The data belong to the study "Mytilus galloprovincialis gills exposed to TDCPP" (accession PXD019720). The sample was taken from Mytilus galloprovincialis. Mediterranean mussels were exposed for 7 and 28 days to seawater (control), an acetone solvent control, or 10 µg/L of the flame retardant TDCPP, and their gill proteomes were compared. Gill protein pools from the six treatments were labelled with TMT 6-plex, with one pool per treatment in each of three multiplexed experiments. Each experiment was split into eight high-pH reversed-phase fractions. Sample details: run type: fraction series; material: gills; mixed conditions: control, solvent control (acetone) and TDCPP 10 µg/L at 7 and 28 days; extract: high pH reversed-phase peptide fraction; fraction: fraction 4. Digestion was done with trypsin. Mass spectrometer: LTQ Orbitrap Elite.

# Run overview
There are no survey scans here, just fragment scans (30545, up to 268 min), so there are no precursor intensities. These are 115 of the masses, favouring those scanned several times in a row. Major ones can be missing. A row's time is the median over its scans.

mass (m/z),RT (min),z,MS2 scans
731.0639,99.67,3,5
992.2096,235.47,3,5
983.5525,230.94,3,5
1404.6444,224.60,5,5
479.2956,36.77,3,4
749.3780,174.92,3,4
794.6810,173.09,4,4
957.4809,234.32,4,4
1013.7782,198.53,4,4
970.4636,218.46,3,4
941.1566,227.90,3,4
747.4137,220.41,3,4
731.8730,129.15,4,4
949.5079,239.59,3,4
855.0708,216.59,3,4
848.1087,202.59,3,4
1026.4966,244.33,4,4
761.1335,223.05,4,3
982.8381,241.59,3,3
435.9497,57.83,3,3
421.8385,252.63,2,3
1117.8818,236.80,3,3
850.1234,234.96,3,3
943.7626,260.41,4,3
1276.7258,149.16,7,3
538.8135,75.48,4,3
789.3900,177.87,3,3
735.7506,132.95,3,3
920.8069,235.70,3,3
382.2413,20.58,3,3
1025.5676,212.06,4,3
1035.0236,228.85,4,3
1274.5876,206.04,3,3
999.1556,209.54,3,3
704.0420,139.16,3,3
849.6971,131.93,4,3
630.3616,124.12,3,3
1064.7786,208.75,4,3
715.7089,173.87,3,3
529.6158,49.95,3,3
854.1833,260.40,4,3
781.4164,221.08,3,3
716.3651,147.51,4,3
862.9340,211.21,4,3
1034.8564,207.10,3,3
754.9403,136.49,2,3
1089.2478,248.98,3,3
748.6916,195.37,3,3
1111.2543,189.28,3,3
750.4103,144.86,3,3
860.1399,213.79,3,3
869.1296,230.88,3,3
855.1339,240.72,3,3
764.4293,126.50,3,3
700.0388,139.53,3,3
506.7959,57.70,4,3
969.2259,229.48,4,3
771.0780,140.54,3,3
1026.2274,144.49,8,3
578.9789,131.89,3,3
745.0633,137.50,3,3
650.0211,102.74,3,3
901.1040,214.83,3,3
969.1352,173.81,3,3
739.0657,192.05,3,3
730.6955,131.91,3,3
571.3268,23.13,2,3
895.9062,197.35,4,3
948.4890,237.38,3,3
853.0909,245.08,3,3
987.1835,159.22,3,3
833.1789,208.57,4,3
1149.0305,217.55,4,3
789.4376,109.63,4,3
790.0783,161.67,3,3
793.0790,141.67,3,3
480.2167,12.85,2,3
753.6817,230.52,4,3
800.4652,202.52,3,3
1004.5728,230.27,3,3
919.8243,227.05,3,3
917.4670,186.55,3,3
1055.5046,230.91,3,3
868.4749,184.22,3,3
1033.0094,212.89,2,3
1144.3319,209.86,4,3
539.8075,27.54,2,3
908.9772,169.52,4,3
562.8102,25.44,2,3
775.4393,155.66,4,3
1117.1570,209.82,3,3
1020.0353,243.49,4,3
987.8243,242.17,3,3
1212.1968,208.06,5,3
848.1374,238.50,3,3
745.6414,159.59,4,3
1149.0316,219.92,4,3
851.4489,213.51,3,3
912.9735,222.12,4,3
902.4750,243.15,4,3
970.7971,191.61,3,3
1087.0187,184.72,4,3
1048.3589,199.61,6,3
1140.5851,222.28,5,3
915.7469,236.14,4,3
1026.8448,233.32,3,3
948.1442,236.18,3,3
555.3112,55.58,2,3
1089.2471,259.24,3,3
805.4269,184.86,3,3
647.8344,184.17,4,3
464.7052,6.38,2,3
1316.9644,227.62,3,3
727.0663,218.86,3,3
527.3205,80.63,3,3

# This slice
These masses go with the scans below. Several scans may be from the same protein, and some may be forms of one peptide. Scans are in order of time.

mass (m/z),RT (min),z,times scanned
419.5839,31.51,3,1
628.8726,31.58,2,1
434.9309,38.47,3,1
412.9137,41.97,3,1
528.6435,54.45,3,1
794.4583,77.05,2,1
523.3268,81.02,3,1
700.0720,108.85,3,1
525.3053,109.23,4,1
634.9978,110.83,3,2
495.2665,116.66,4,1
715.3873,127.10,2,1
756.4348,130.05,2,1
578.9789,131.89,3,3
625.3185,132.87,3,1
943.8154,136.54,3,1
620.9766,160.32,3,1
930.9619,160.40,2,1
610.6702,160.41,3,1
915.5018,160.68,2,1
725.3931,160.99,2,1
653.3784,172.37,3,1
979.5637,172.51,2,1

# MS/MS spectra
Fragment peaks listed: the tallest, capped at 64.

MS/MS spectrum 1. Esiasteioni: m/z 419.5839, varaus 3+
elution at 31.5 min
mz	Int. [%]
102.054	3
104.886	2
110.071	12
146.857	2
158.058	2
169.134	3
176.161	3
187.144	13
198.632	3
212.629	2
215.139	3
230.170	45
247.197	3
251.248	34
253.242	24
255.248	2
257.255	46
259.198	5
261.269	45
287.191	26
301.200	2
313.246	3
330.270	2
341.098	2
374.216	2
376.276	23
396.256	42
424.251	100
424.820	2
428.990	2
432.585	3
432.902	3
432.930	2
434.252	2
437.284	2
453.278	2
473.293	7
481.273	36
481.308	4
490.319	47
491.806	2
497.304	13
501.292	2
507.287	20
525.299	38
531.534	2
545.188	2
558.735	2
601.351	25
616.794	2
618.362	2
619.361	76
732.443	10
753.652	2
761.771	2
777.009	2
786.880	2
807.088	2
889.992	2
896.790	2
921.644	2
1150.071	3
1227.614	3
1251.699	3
Assignment: [+229.1629]-GHTIENK[+229.1629]
ID confidence: 99%
Other possibilities: none
From: EF-hand domain-containing protein (MGAL_10B074860, A0A8B6GHU1)
Explained peaks: [(376.276, "y1 +K[+229.1629]"), (490.319, "y2 +N"), (619.361, "y3 +E"), (732.443, "y4 +I"), (287.191, "b1 +[+229.1629]-G"), (424.251, "b2 +H"), (212.629, "b2++"), (525.299, "b3 +T"), (473.293, "y2-NH3"), (601.351, "y3-H2O"), (507.287, "b3-H2O"), (259.198, "a1"), (396.256, "a2"), (497.304, "a3"), (187.144, "TI-CO internal"), (215.139, "TI internal"), (102.054, "E immonium"), (110.071, "H immonium"), (230.170, "intact tag")]

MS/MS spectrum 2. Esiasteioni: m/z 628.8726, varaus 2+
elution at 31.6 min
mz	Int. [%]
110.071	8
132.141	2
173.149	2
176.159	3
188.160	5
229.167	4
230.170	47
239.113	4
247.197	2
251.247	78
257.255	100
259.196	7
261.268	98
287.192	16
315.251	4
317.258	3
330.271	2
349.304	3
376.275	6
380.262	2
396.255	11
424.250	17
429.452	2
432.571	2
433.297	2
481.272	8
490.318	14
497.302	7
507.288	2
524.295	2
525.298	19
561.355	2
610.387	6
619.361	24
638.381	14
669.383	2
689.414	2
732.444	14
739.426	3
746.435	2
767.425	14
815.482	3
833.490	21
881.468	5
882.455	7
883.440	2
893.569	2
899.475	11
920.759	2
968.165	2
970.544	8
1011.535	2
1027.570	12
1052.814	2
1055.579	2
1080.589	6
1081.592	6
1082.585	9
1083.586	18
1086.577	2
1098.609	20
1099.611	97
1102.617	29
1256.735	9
The same neutral mass as scan 1, in a different charge state and at about the same time. Recurring here: that scan's b1, b2, b3, y1, y2, y3 and y4.
Assignment: [+229.1629]-GHTIENK[+229.1629]
ID confidence: 99%
Other possibilities: none
From: EF-hand domain-containing protein (MGAL_10B074860, A0A8B6GHU1)
Explained peaks: [(376.275, "y1 +K[+229.1629]"), (490.318, "y2 +N"), (619.361, "y3 +E"), (732.444, "y4 +I"), (833.490, "y5 +T"), (970.544, "y6 +H"), (287.192, "b1 +[+229.1629]-G"), (424.250, "b2 +H"), (525.298, "b3 +T"), (638.381, "b4 +I"), (767.425, "b5 +E"), (881.468, "b6 +N"), (815.482, "y5-H2O"), (507.288, "b3-H2O"), (259.196, "a1"), (396.255, "a2"), (497.302, "a3"), (610.387, "a4"), (739.426, "a5"), (1256.735, "parent"), (110.071, "H immonium"), (230.170, "intact tag")]

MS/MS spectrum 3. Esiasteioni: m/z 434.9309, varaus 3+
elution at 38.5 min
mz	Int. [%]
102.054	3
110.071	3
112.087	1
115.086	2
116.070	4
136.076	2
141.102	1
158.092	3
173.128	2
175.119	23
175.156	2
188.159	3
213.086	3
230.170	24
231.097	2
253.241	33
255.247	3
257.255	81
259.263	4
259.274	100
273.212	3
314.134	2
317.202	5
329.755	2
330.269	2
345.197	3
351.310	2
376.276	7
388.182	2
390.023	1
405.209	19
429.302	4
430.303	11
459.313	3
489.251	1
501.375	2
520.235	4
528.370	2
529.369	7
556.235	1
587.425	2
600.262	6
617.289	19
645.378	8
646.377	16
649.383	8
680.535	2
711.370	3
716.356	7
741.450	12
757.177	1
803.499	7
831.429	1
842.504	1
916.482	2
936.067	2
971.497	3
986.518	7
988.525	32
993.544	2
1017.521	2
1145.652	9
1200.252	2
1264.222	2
Assignment: [+229.1629]-K[+229.1629]VPDTER
ID confidence: 99%
Other possibilities: none
From: a variant or close relative of EF-hand domain-containing protein (MGAL_10B074860, A0A8B6GHU1)
Explained peaks: [(175.119, "y1 +R"), (405.209, "y3 +TE"), (520.235, "y4 +D"), (617.289, "y5 +P"), (716.356, "y6 +V"), (587.425, "b1 +[+229.1629]-K[+229.1629]"), (158.092, "y1-NH3"), (388.182, "y3-NH3"), (600.262, "y5-NH3"), (102.054, "E immonium"), (112.087, "R-NH3 immonium"), (230.170, "intact tag")]

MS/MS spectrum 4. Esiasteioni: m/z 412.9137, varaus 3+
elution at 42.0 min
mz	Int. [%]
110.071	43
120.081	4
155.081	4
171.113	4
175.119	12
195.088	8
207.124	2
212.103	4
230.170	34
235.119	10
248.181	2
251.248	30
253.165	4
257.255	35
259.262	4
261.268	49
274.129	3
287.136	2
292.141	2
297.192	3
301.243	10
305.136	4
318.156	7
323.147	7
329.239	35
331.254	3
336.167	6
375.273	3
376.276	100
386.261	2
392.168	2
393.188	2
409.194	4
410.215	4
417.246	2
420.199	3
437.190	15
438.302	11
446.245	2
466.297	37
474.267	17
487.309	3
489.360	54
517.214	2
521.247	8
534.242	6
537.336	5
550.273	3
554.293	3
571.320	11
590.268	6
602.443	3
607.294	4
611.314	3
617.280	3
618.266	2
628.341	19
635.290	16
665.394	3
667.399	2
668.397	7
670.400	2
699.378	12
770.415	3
Assignment: TPHGQNLLK[+229.1629]
ID confidence: 99%
Other possibilities: none
From: EF-hand domain-containing protein (MGAL_10B074860, A0A8B6GHU1)
Explained peaks: [(376.276, "y1 +K[+229.1629]"), (489.360, "y2 +L"), (602.443, "y3 +L"), (336.167, "b3 +TPH"), (393.188, "b4 +G"), (521.247, "b5 +Q"), (635.290, "b6 +N"), (318.156, "b3-H2O"), (617.280, "b6-H2O"), (618.266, "b6-NH3"), (171.113, "a2"), (607.294, "a6"), (292.141, "PHG internal"), (323.147, "HGQ internal"), (420.199, "PHGQ internal"), (437.190, "HGQN internal"), (534.242, "PHGQN internal"), (110.071, "H immonium"), (230.170, "intact tag")]

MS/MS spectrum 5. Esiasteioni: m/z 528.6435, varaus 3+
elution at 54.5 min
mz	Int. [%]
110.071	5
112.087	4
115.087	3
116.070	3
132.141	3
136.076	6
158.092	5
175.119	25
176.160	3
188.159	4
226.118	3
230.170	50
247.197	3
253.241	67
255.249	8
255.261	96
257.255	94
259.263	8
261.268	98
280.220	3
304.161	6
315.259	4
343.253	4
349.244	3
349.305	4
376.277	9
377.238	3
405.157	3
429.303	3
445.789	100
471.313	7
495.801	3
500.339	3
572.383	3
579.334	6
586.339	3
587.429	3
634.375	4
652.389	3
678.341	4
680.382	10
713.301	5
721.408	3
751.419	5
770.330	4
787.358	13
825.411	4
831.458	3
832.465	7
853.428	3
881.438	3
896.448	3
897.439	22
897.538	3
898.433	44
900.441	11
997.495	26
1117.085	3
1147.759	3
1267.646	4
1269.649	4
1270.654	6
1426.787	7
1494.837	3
Assignment: [+229.1629]-K[+229.1629]PIPQEEER
ID confidence: 90%
Other possibilities: none
From: Synaptic plasticity regulator PANTS (MGAL_10B009169, A0A8B6C5Z0)
Explained peaks: [(175.119, "y1 +R"), (304.161, "y2 +E"), (787.358, "y6"), (900.441, "y7 +I"), (997.495, "y8 +P"), (587.429, "b1 +[+229.1629]-K[+229.1629]"), (158.092, "y1-NH3"), (770.330, "y6-NH3"), (112.087, "R-NH3 immonium"), (230.170, "intact tag")]

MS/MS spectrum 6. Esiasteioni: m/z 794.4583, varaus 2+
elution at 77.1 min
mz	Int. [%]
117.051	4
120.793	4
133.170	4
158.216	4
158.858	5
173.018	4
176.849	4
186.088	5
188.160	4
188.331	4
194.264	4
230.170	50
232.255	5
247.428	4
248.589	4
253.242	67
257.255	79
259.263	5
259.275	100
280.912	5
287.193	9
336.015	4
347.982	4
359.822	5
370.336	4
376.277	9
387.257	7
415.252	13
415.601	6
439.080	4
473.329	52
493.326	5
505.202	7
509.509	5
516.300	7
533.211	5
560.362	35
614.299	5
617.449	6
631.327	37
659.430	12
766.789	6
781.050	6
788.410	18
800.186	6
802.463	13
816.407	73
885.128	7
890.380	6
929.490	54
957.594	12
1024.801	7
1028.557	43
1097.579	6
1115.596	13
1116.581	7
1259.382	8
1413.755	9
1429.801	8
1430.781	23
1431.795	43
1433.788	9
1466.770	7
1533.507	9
Assignment: [+229.1629]-GQTDGQIVSPK[+229.1629]
ID confidence: 99%
Other possibilities: none
From: Inosine triphosphate pyrophosphatase (MGAL_10B078439, A0A8B6HH69)
Explained peaks: [(376.277, "y1 +K[+229.1629]"), (473.329, "y2 +P"), (560.362, "y3 +S"), (659.430, "y4 +V"), (957.594, "y7 +GQI"), (287.193, "b1 +[+229.1629]-G"), (415.252, "b2 +Q"), (516.300, "b3 +T"), (631.327, "b4 +D"), (816.407, "b6 +GQ"), (929.490, "b7 +I"), (1028.557, "b8 +V"), (1115.596, "b9 +S"), (614.299, "b4-NH3"), (1097.579, "b9-H2O"), (387.257, "a2"), (788.410, "a6"), (230.170, "intact tag")]

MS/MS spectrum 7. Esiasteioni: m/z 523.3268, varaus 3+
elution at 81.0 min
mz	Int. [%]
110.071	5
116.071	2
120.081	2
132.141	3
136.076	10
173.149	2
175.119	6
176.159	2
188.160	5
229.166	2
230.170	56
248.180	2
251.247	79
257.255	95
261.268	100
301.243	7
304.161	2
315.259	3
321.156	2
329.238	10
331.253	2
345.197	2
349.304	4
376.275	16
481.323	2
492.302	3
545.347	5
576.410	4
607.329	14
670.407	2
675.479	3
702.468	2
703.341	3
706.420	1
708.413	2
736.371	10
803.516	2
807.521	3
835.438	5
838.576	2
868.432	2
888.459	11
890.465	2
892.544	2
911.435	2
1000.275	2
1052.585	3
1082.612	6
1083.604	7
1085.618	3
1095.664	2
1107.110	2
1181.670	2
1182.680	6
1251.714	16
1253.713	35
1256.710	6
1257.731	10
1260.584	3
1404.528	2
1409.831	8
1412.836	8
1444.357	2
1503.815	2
Assignment: [+229.1629]-VYDEVK[+229.1629]K[+229.1629]
ID confidence: 90%
Other possibilities: none
From: EF-hand domain-containing protein (MGAL_10B074860, A0A8B6GHU1)
Explained peaks: [(376.275, "y1 +K[+229.1629]"), (481.323, "y4++ +EVK[+229.1629]"), (329.238, "b1 +[+229.1629]-V"), (492.302, "b2 +Y"), (607.329, "b3 +D"), (736.371, "b4 +E"), (835.438, "b5 +V"), (301.243, "a1"), (136.076, "Y immonium"), (230.170, "intact tag")]

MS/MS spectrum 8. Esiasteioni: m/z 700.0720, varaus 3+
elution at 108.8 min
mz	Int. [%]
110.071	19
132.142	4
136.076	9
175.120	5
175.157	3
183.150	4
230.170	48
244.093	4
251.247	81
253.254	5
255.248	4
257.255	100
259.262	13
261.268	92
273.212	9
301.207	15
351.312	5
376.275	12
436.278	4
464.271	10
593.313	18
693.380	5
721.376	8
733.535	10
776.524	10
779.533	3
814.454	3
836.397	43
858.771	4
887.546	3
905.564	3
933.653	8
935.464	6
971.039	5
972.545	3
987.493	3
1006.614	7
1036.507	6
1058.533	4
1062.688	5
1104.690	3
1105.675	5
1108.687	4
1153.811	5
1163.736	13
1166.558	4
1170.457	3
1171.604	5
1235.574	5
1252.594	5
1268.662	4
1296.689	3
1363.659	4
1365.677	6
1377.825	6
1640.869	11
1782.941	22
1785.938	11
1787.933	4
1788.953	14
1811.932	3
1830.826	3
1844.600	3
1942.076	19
Assignment: [+229.1629]-AYEQDVTESLK[+229.1629]K[+229.1629]
ID confidence: 99%
Other possibilities: none
From: EF-hand domain-containing protein (MGAL_10B074860, A0A8B6GHU1)
Explained peaks: [(376.275, "y1 +K[+229.1629]"), (733.535, "y2 +K[+229.1629]"), (933.653, "y4 +SL"), (1062.688, "y5 +E"), (1163.736, "y6 +T"), (1377.825, "y8 +DV"), (301.207, "b1 +[+229.1629]-A"), (464.271, "b2 +Y"), (593.313, "b3 +E"), (721.376, "b4 +Q"), (836.397, "b5 +D"), (935.464, "b6 +V"), (1036.507, "b7 +T"), (1252.594, "b9 +ES"), (1365.677, "b10 +L"), (1235.574, "b9-NH3"), (273.212, "a1"), (436.278, "a2"), (693.380, "a4"), (136.076, "Y immonium"), (230.170, "intact tag")]

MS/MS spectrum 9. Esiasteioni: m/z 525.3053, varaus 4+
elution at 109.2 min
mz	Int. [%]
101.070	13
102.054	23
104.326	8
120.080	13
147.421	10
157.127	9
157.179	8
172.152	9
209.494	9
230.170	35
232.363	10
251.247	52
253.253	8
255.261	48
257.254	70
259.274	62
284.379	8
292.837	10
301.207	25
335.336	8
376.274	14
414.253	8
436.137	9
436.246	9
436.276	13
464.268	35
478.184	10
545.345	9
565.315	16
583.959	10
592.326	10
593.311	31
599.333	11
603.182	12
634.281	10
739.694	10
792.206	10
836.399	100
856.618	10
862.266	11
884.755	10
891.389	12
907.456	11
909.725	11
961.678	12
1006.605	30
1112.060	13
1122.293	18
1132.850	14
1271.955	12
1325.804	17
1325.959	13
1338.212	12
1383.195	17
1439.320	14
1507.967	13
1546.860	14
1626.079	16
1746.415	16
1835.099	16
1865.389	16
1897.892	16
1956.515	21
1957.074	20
Same neutral mass as scan 8, at another charge and at about the same time. Shared peaks include scan 8's b1, b2, b3, b5 and y1.
Assignment: [+229.1629]-AYEQDVTESLK[+229.1629]K[+229.1629]
ID confidence: 90%
Other possibilities: none
From: EF-hand domain-containing protein (MGAL_10B074860, A0A8B6GHU1)
Explained peaks: [(376.274, "y1 +K[+229.1629]"), (301.207, "b1 +[+229.1629]-A"), (464.268, "b2 +Y"), (593.311, "b3 +E"), (836.399, "b5 +QD"), (436.276, "a2"), (565.315, "a3"), (101.070, "Q immonium"), (102.054, "E immonium"), (230.170, "intact tag")]

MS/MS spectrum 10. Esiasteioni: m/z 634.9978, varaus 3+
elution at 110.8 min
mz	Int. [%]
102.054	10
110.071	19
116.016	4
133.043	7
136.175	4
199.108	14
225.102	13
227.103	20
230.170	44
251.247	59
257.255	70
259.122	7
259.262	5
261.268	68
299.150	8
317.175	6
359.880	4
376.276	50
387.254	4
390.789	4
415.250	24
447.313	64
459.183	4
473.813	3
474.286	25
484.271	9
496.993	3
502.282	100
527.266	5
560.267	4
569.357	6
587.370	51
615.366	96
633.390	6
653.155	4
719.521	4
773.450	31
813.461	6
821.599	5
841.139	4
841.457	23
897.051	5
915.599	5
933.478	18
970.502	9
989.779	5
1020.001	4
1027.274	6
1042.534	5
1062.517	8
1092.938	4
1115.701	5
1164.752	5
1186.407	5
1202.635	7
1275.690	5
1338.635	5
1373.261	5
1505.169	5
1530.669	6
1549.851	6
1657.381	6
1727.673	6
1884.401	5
Assignment: [+229.1629]-GQSLPEEC[+57.0215]GT[-18.0106]WAK[+229.1629]
ID confidence: 90%
Other possibilities: none
From: EF-hand domain-containing protein (MGAL_10B074860, A0A8B6GHU1)
Explained peaks: [(376.276, "y1 +K[+229.1629]"), (447.313, "y2 +A"), (633.390, "y3 +W"), (773.450, "y5 +GT[-18.0106]"), (933.478, "y6 +C[+57.0215]"), (1062.517, "y7 +E"), (415.250, "b2 +[+229.1629]-GQ"), (502.282, "b3 +S"), (615.366, "b4 +L"), (841.457, "b6 +PE"), (970.502, "b7 +E"), (484.271, "b3-H2O"), (387.254, "a2"), (474.286, "a3"), (587.370, "a4"), (813.461, "a6"), (199.108, "PE-CO internal"), (227.103, "PE internal"), (102.054, "E immonium"), (133.043, "C(cam) immonium"), (230.170, "intact tag")]

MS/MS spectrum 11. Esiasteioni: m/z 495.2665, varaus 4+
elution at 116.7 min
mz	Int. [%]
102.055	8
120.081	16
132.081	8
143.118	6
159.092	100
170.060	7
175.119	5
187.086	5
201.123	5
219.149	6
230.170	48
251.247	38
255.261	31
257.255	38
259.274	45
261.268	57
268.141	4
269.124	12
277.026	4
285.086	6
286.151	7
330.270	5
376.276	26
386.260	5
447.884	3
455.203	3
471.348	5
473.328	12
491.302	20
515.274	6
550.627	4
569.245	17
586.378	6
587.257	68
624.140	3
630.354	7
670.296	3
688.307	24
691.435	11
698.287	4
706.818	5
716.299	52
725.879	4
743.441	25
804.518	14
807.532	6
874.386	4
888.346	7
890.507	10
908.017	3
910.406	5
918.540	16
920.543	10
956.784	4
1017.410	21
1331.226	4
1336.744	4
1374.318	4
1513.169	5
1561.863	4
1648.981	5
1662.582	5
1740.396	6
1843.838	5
Assignment: ERWDEWDLK[+229.1629]DK[+229.1629]
ID confidence: 99%
Other possibilities: none
From: EF-hand domain-containing protein (MGAL_10B074860, A0A8B6GHU1)
Explained peaks: [(376.276, "y1 +K[+229.1629]"), (491.302, "y2 +D"), (286.151, "b2 +ER"), (587.257, "b4 +WD"), (716.299, "b5 +E"), (1017.410, "b7 +WD"), (268.141, "b2-H2O"), (269.124, "b2-NH3"), (455.203, "b3-NH3"), (569.245, "b4-H2O"), (698.287, "b5-H2O"), (102.055, "a1"), (688.307, "a5"), (586.378, "DLK[+229.1629] internal"), (159.092, "W immonium"), (230.170, "intact tag")]

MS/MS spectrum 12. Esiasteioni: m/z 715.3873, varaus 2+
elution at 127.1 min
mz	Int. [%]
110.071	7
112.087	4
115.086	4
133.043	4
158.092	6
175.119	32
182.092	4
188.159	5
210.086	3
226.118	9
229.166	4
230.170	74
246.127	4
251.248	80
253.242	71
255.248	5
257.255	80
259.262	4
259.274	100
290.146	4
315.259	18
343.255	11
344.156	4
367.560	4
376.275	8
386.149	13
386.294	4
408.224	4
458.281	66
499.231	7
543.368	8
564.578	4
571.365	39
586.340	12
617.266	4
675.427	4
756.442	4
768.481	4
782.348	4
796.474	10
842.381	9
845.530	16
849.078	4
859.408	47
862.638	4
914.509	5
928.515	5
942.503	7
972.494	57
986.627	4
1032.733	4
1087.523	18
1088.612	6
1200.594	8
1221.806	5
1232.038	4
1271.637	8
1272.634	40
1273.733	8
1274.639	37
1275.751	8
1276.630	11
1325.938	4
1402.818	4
Assignment: [+229.1629]-IDIPQC[+57.0215]IADR
ID confidence: 99%
Other possibilities: none
From: Galectin 1 (A0A0C5Q4E5)
Explained peaks: [(175.119, "y1 +R"), (290.146, "y2 +D"), (859.408, "y7"), (972.494, "y8 +I"), (1087.523, "y9 +D"), (343.255, "b1 +[+229.1629]-I"), (458.281, "b2 +D"), (571.365, "b3 +I"), (796.474, "b5 +PQ"), (158.092, "y1-NH3"), (344.156, "y3-NH3"), (617.266, "y5-NH3"), (842.381, "y7-NH3"), (315.259, "a1"), (543.368, "a3"), (768.481, "a5"), (386.149, "PQC[+57.0215] internal"), (499.231, "IPQC[+57.0215] internal"), (112.087, "R-NH3 immonium"), (133.043, "C(cam) immonium"), (230.170, "intact tag")]

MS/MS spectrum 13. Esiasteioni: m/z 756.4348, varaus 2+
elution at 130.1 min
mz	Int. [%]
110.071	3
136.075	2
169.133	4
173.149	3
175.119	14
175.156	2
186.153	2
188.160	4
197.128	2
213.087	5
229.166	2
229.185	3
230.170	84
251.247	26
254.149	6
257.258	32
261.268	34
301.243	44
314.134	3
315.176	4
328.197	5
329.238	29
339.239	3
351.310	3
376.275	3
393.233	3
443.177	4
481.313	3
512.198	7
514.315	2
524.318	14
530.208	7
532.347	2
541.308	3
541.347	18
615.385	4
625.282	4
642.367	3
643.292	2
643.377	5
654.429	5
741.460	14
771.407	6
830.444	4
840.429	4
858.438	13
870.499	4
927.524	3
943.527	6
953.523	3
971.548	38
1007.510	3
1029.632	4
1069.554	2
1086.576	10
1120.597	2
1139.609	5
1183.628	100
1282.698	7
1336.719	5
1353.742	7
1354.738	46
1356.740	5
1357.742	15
Assignment: [+229.1629]-VPDTESIPVGLR
ID confidence: 99%
Other possibilities: none
From: EF-hand domain-containing protein (MGAL_10B074860, A0A8B6GHU1)
Explained peaks: [(175.119, "y1 +R"), (541.347, "y5"), (654.429, "y6 +I"), (741.460, "y7 +S"), (870.499, "y8 +E"), (971.548, "y9 +T"), (1086.576, "y10 +D"), (1183.628, "y11 +P"), (329.238, "b1 +[+229.1629]-V"), (642.367, "b4 +PDT"), (771.407, "b5 +E"), (858.438, "b6 +S"), (328.197, "y3-NH3"), (524.318, "y5-NH3"), (1069.554, "y10-NH3"), (840.429, "b6-H2O"), (301.243, "a1"), (830.444, "a6"), (169.133, "PV-CO internal"), (197.128, "PV internal"), (213.087, "PD internal"), (254.149, "PVG internal"), (314.134, "PDT internal"), (443.177, "PDTE internal"), (530.208, "PDTES internal"), (643.292, "PDTESI internal"), (230.170, "intact tag")]

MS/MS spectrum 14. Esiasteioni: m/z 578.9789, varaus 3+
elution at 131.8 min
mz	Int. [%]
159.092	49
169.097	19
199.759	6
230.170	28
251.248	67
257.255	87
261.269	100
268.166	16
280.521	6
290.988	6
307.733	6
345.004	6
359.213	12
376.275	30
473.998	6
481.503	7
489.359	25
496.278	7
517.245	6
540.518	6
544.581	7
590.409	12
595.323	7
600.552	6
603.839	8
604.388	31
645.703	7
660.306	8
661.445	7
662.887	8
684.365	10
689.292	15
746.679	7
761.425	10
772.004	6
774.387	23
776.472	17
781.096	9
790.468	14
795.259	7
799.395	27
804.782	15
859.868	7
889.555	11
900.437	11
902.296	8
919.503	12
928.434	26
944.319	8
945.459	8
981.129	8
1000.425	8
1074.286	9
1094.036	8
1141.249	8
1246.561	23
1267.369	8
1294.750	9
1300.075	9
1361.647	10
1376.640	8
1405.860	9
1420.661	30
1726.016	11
Assignment: [+229.1629]-ERWDEWDLK[+229.1629]
ID confidence: 99%
Other possibilities: none
From: EF-hand domain-containing protein (MGAL_10B074860, A0A8B6GHU1)
Explained peaks: [(376.275, "y1 +K[+229.1629]"), (489.359, "y2 +L"), (604.388, "y3 +D"), (790.468, "y4 +W"), (919.503, "y5 +E"), (359.213, "b1 +[+229.1629]-E"), (945.459, "b5"), (1246.561, "b7 +WD"), (684.365, "b3-NH3"), (799.395, "b4-NH3"), (928.434, "b5-NH3"), (159.092, "W immonium"), (230.170, "intact tag")]

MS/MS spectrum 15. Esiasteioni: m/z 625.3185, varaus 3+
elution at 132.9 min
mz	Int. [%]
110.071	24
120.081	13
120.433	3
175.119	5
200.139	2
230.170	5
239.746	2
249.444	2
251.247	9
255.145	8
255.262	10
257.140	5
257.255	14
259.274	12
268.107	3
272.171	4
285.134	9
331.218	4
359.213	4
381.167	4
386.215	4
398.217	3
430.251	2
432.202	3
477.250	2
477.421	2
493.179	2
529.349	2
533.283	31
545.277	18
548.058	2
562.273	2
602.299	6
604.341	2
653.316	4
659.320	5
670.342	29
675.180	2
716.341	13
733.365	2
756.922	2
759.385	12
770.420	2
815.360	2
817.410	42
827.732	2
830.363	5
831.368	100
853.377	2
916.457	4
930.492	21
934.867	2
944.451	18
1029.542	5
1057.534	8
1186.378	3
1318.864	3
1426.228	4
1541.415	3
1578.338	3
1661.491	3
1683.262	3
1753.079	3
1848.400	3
Assignment: [+229.1629]-EADGGGDILFHFNPR
ID confidence: 99%
Other possibilities: none
From: Galectin 1 (A0A0C5Q4E5)
Explained peaks: [(175.119, "y1 +R"), (272.171, "y2 +P"), (386.215, "y3 +N"), (533.283, "y4 +F"), (670.342, "y5 +H"), (817.410, "y6 +F"), (930.492, "y7 +L"), (359.213, "b1 +[+229.1629]-E"), (430.251, "b2 +A"), (545.277, "b3 +D"), (602.299, "b4 +G"), (659.320, "b5 +G"), (716.341, "b6 +G"), (831.368, "b7 +D"), (944.451, "b8 +I"), (1057.534, "b9 +L"), (255.145, "y2-NH3"), (653.316, "y5-NH3"), (331.218, "a1"), (916.457, "a8"), (1029.542, "a9"), (257.140, "FH-CO internal"), (285.134, "FH internal"), (398.217, "LFH internal"), (432.202, "FHF internal"), (110.071, "H immonium"), (120.081, "F immonium"), (230.170, "intact tag")]

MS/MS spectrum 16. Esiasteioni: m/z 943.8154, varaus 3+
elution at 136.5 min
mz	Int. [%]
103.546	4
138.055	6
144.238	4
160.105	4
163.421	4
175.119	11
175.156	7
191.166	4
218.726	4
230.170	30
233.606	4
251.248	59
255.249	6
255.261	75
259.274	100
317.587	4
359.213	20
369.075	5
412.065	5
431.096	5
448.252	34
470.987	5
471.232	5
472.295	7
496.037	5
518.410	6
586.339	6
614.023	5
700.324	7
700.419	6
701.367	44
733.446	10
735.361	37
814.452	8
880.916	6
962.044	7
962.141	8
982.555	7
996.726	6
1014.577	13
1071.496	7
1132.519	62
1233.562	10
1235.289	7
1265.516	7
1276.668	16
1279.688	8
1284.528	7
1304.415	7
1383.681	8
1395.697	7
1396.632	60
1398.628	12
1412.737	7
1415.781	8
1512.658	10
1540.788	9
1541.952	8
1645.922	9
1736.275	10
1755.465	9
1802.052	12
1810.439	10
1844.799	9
Assignment: [+229.1629]-ELNDIK[+229.1629]FDYTPGQDTADSVSR
ID confidence: 99%
Other possibilities: none
From: non-specific serine/threonine protein kinase (MGAL_10B056682, A0A8B6DZ78)
Explained peaks: [(175.119, "y1 +R"), (448.252, "y4 +SVS"), (735.361, "y7 +TAD"), (1132.519, "y11"), (1233.562, "y12 +T"), (1396.632, "y13 +Y"), (359.213, "b1 +[+229.1629]-E"), (472.295, "b2 +L"), (586.339, "b3 +N"), (701.367, "b4 +D"), (814.452, "b5 +I"), (1415.781, "b8-H2O"), (700.419, "NDIK[+229.1629] internal"), (733.446, "DIK[+229.1629]F internal"), (230.170, "intact tag")]

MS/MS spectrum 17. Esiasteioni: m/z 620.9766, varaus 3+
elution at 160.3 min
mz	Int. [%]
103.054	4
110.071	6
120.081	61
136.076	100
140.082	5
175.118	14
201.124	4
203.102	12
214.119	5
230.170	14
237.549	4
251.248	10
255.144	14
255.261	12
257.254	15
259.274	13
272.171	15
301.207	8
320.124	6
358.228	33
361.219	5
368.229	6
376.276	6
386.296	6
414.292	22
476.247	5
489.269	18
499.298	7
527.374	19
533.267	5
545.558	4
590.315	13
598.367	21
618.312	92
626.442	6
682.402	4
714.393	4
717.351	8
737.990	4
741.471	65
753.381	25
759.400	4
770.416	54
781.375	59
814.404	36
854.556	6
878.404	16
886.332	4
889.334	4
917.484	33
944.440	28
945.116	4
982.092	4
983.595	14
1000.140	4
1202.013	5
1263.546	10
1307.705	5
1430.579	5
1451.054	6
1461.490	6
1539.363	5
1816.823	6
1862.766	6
Assignment: [+229.1629]-QMEYYFGDVNLPR
ID confidence: 99%
Other possibilities: none
From: Lupus La protein (MGAL_10B084019, A0A8B6G660)
Explained peaks: [(175.118, "y1 +R"), (272.171, "y2 +P"), (499.298, "y4 +NL"), (598.367, "y5 +V"), (770.416, "y7 +GD"), (917.484, "y8 +F"), (358.228, "b1 +[+229.1629]-Q"), (489.269, "b2 +M"), (618.312, "b3 +E"), (781.375, "b4 +Y"), (944.440, "b5 +Y"), (1263.546, "b8 +FGD"), (255.144, "y2-NH3"), (368.229, "y3-NH3"), (590.315, "a3"), (753.381, "a4"), (214.119, "VN internal"), (320.124, "FGD internal"), (120.081, "F immonium"), (136.076, "Y immonium"), (230.170, "intact tag")]

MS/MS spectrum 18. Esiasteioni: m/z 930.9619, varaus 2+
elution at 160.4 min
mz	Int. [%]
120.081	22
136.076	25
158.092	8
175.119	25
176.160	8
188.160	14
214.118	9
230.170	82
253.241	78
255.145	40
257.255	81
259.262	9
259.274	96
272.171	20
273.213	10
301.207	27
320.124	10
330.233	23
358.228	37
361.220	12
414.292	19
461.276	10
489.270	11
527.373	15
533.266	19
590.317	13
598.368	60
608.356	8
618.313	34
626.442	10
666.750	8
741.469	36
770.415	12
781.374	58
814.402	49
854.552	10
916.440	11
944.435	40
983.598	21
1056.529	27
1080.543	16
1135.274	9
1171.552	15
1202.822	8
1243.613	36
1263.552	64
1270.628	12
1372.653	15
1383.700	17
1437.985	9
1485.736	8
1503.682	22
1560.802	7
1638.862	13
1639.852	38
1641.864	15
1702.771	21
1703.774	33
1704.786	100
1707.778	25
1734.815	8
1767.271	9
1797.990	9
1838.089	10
The same neutral mass as scan 17, at another charge and at about the same time. Shared peaks include that scan's b3, b4, b5, b8, y1, y2, y5 and y7.
Assignment: [+229.1629]-QMEYYFGDVNLPR
ID confidence: 99%
Other possibilities: none
From: Lupus La protein (MGAL_10B084019, A0A8B6G660)
Explained peaks: [(175.119, "y1 +R"), (272.171, "y2 +P"), (598.368, "y5 +VNL"), (770.415, "y7 +GD"), (1080.543, "y9 +YF"), (1243.613, "y10 +Y"), (1372.653, "y11 +E"), (1503.682, "y12 +M"), (358.228, "b1 +[+229.1629]-Q"), (489.270, "b2 +M"), (618.313, "b3 +E"), (781.374, "b4 +Y"), (944.435, "b5 +Y"), (1263.552, "b8 +FGD"), (158.092, "y1-NH3"), (255.145, "y2-NH3"), (330.233, "a1"), (461.276, "a2"), (590.317, "a3"), (916.440, "a5"), (320.124, "FGD internal"), (120.081, "F immonium"), (136.076, "Y immonium"), (230.170, "intact tag")]

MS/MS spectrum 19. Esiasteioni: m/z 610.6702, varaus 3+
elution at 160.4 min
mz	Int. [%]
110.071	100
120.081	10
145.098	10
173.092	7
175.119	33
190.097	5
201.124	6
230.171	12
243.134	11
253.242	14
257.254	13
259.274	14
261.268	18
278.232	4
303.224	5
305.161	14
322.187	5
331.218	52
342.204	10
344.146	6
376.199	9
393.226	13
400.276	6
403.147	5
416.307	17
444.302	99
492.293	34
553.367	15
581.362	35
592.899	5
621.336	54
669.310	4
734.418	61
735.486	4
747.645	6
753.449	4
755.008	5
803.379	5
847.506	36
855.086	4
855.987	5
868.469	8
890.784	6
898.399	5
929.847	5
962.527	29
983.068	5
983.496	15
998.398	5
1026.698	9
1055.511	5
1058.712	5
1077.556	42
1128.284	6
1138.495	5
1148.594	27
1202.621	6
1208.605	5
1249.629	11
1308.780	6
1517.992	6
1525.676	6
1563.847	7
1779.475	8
Assignment: [+229.1629]-TIHTADDLLEVAFR
ID confidence: 99%
Other possibilities: none
From: EF-hand domain-containing protein (MGAL_10B074860, A0A8B6GHU1)
Explained peaks: [(175.119, "y1 +R"), (322.187, "y2 +F"), (393.226, "y3 +A"), (492.293, "y4 +V"), (621.336, "y5 +E"), (734.418, "y6 +L"), (847.506, "y7 +L"), (962.527, "y8 +D"), (1077.556, "y9 +D"), (1148.594, "y10 +A"), (331.218, "b1 +[+229.1629]-T"), (444.302, "b2 +I"), (581.362, "b3 +H"), (753.449, "b5 +TA"), (868.469, "b6 +D"), (983.496, "b7 +D"), (305.161, "y2-NH3"), (376.199, "y3-NH3"), (303.224, "a1"), (416.307, "a2"), (553.367, "a3"), (145.098, "TA-CO internal"), (173.092, "TA internal"), (243.134, "LE internal"), (342.204, "DLL internal"), (344.146, "DDL internal"), (403.147, "TADD internal"), (110.071, "H immonium"), (120.081, "F immonium"), (230.171, "intact tag")]

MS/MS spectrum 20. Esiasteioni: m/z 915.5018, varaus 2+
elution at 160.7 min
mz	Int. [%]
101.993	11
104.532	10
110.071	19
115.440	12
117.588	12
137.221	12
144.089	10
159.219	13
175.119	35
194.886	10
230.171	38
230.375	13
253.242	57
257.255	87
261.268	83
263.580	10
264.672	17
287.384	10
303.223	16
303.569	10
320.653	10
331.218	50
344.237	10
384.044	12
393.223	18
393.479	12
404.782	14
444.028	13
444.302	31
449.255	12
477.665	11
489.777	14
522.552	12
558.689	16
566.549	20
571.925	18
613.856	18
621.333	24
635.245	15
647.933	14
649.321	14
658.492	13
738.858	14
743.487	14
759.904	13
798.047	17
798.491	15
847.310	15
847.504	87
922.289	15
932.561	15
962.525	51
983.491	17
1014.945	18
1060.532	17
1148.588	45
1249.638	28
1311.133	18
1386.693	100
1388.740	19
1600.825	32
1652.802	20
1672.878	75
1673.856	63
The same neutral mass as scan 19, in a different charge state and at about the same time. Recurring here: that scan's b2, b7, y1, y3, y5, y7, y8 and y10.
Assignment: [+229.1629]-TIHTADDLLEVAFR
ID confidence: 99%
Other possibilities: none
From: EF-hand domain-containing protein (MGAL_10B074860, A0A8B6GHU1)
Explained peaks: [(175.119, "y1 +R"), (393.223, "y3 +AF"), (621.333, "y5 +EV"), (847.504, "y7 +LL"), (962.525, "y8 +D"), (1148.588, "y10 +AD"), (1249.638, "y11 +T"), (1386.693, "y12 +H"), (331.218, "b1 +[+229.1629]-T"), (444.302, "b2 +I"), (983.491, "b7"), (1060.532, "y9-NH3"), (303.223, "a1"), (110.071, "H immonium"), (230.171, "intact tag")]

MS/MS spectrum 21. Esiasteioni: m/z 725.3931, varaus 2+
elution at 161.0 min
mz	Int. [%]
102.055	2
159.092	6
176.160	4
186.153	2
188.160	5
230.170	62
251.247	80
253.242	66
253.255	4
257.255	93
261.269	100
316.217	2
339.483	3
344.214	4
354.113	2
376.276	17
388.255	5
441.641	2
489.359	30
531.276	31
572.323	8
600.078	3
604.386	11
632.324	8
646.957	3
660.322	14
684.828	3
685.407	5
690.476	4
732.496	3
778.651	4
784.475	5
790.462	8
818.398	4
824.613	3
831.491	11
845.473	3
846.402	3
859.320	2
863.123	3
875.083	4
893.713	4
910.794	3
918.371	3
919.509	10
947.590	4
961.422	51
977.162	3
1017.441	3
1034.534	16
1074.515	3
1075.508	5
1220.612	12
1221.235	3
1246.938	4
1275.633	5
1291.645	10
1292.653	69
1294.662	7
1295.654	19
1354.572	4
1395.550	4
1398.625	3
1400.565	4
Against scan 14, this peptide measures about 285.14 Da lighter. The peaks in common include that scan's y1, y2, y3, y4 and y5. Shifted by that mass: that scan's b5 to 660.322 (b3 here), b7 to 961.422 (b5 here).
Assignment: [+229.1629]-WDEWDLK[+229.1629]
ID confidence: 99%
Other possibilities: none
From: EF-hand domain-containing protein (MGAL_10B074860, A0A8B6GHU1)
Explained peaks: [(376.276, "y1 +K[+229.1629]"), (489.359, "y2 +L"), (604.386, "y3 +D"), (790.462, "y4 +W"), (919.509, "y5 +E"), (1034.534, "y6 +D"), (531.276, "b2 +[+229.1629]-WD"), (660.322, "b3 +E"), (846.402, "b4 +W"), (961.422, "b5 +D"), (1074.515, "b6 +L"), (388.255, "a1"), (632.324, "a3"), (818.398, "a4"), (102.055, "E immonium"), (159.092, "W immonium"), (230.170, "intact tag")]

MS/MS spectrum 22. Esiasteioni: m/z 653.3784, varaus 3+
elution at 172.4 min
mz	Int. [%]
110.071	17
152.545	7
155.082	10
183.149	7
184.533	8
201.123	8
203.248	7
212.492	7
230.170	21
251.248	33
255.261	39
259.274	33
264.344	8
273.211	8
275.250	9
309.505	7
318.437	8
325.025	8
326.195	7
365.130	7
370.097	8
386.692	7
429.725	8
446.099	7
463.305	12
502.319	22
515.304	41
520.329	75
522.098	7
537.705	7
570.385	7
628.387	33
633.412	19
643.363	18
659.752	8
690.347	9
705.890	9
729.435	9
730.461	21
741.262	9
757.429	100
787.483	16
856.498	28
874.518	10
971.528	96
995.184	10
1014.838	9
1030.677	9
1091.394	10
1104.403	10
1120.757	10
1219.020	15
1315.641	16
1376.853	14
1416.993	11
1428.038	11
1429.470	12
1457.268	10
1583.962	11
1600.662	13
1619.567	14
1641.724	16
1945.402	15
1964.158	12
Assignment: [+229.1629]-AVDLEVDLSGPLGSK[+229.1629]
ID confidence: 99%
Other possibilities: none
From: Peroxiredoxin-5 (MGAL_10B088510, A0A8B6GKK6)
Explained peaks: [(463.305, "y2 +SK[+229.1629]"), (520.329, "y3 +G"), (633.412, "y4 +L"), (730.461, "y5 +P"), (787.483, "y6 +G"), (874.518, "y7 +S"), (515.304, "b3 +[+229.1629]-AVD"), (628.387, "b4 +L"), (757.429, "b5 +E"), (856.498, "b6 +V"), (971.528, "b7 +D"), (502.319, "y3-H2O"), (273.211, "a1"), (729.435, "a5"), (155.082, "GP internal"), (201.123, "LS internal"), (230.170, "intact tag")]

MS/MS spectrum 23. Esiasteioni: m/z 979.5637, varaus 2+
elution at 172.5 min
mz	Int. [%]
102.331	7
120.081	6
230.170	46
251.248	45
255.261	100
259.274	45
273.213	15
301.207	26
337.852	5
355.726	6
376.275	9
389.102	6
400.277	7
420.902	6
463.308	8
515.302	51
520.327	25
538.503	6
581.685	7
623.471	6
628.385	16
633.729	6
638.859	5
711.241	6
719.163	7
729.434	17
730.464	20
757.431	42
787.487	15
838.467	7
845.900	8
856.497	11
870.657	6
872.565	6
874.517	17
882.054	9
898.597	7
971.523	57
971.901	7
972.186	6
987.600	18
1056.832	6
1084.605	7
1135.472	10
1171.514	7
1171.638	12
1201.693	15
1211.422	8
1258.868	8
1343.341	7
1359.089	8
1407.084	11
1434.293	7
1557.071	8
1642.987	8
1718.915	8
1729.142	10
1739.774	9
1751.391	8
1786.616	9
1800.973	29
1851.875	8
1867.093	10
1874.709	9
Same neutral mass as scan 22, in a different charge state and at about the same time. Shared peaks include that scan's b5, b6, b7, y2, y3, y5, y6 and y7.
Assignment: [+229.1629]-AVDLEVDLSGPLGSK[+229.1629]
ID confidence: 99%
Other possibilities: none
From: Peroxiredoxin-5 (MGAL_10B088510, A0A8B6GKK6)
Explained peaks: [(376.275, "y1 +K[+229.1629]"), (463.308, "y2 +S"), (520.327, "y3 +G"), (730.464, "y5 +PL"), (787.487, "y6 +G"), (874.517, "y7 +S"), (987.600, "y8 +L"), (1201.693, "y10 +VD"), (301.207, "b1 +[+229.1629]-A"), (400.277, "b2 +V"), (515.302, "b3 +D"), (628.385, "b4 +L"), (757.431, "b5 +E"), (856.497, "b6 +V"), (971.523, "b7 +D"), (1084.605, "b8 +L"), (1171.638, "b9 +S"), (273.213, "a1"), (729.434, "a5"), (230.170, "intact tag")]

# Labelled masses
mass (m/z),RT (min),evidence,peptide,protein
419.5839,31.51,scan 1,[+229.1629]-GHTIENK[+229.1629],EF-hand domain-containing protein (A0A8B6GHU1)
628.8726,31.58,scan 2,[+229.1629]-GHTIENK[+229.1629],EF-hand domain-containing protein (A0A8B6GHU1)
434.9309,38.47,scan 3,[+229.1629]-K[+229.1629]VPDTER,a variant or close relative of EF-hand domain-containing protein (A0A8B6GHU1)
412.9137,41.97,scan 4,TPHGQNLLK[+229.1629],EF-hand domain-containing protein (A0A8B6GHU1)
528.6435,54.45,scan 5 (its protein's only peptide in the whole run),[+229.1629]-K[+229.1629]PIPQEEER,Synaptic plasticity regulator PANTS (A0A8B6C5Z0) (rests on one peptide)
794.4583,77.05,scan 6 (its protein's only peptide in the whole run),[+229.1629]-GQTDGQIVSPK[+229.1629],Inosine triphosphate pyrophosphatase (A0A8B6HH69) (rests on one peptide)
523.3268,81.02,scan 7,[+229.1629]-VYDEVK[+229.1629]K[+229.1629],EF-hand domain-containing protein (A0A8B6GHU1)
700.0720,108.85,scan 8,[+229.1629]-AYEQDVTESLK[+229.1629]K[+229.1629],EF-hand domain-containing protein (A0A8B6GHU1)
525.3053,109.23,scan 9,[+229.1629]-AYEQDVTESLK[+229.1629]K[+229.1629],EF-hand domain-containing protein (A0A8B6GHU1)
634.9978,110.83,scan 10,[+229.1629]-GQSLPEEC[+57.0215]GT[-18.0106]WAK[+229.1629],EF-hand domain-containing protein (A0A8B6GHU1)
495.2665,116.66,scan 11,ERWDEWDLK[+229.1629]DK[+229.1629],EF-hand domain-containing protein (A0A8B6GHU1)
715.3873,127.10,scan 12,[+229.1629]-IDIPQC[+57.0215]IADR,Galectin 1 (A0A0C5Q4E5)
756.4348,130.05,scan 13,[+229.1629]-VPDTESIPVGLR,EF-hand domain-containing protein (A0A8B6GHU1)
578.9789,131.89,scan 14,[+229.1629]-ERWDEWDLK[+229.1629],EF-hand domain-containing protein (A0A8B6GHU1)
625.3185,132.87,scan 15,[+229.1629]-EADGGGDILFHFNPR,Galectin 1 (A0A0C5Q4E5)
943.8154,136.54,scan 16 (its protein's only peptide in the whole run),[+229.1629]-ELNDIK[+229.1629]FDYTPGQDTADSVSR,non-specific serine/threonine protein kinase (A0A8B6DZ78) (rests on one peptide)
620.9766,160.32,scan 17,[+229.1629]-QMEYYFGDVNLPR,Lupus La protein (A0A8B6G660)
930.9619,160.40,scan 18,[+229.1629]-QMEYYFGDVNLPR,Lupus La protein (A0A8B6G660)
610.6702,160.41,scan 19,[+229.1629]-TIHTADDLLEVAFR,EF-hand domain-containing protein (A0A8B6GHU1)
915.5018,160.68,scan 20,[+229.1629]-TIHTADDLLEVAFR,EF-hand domain-containing protein (A0A8B6GHU1)
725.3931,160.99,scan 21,[+229.1629]-WDEWDLK[+229.1629],EF-hand domain-containing protein (A0A8B6GHU1)
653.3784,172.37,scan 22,[+229.1629]-AVDLEVDLSGPLGSK[+229.1629],Peroxiredoxin-5 (A0A8B6GKK6)
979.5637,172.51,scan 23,[+229.1629]-AVDLEVDLSGPLGSK[+229.1629],Peroxiredoxin-5 (A0A8B6GKK6)

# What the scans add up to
- Scans 1, 2, 3, 4, 7, 8, 9, 10, 11, 13, 14, 19, 20 and 21: 11 peptides of EF-hand domain-containing protein (MGAL_10B074860, A0A8B6GHU1) or of its close relatives.
- Scans 12 and 15: 2 peptides of Galectin 1 (A0A0C5Q4E5). These scans cover residues 45-59 and 355-364 of its 555 residues.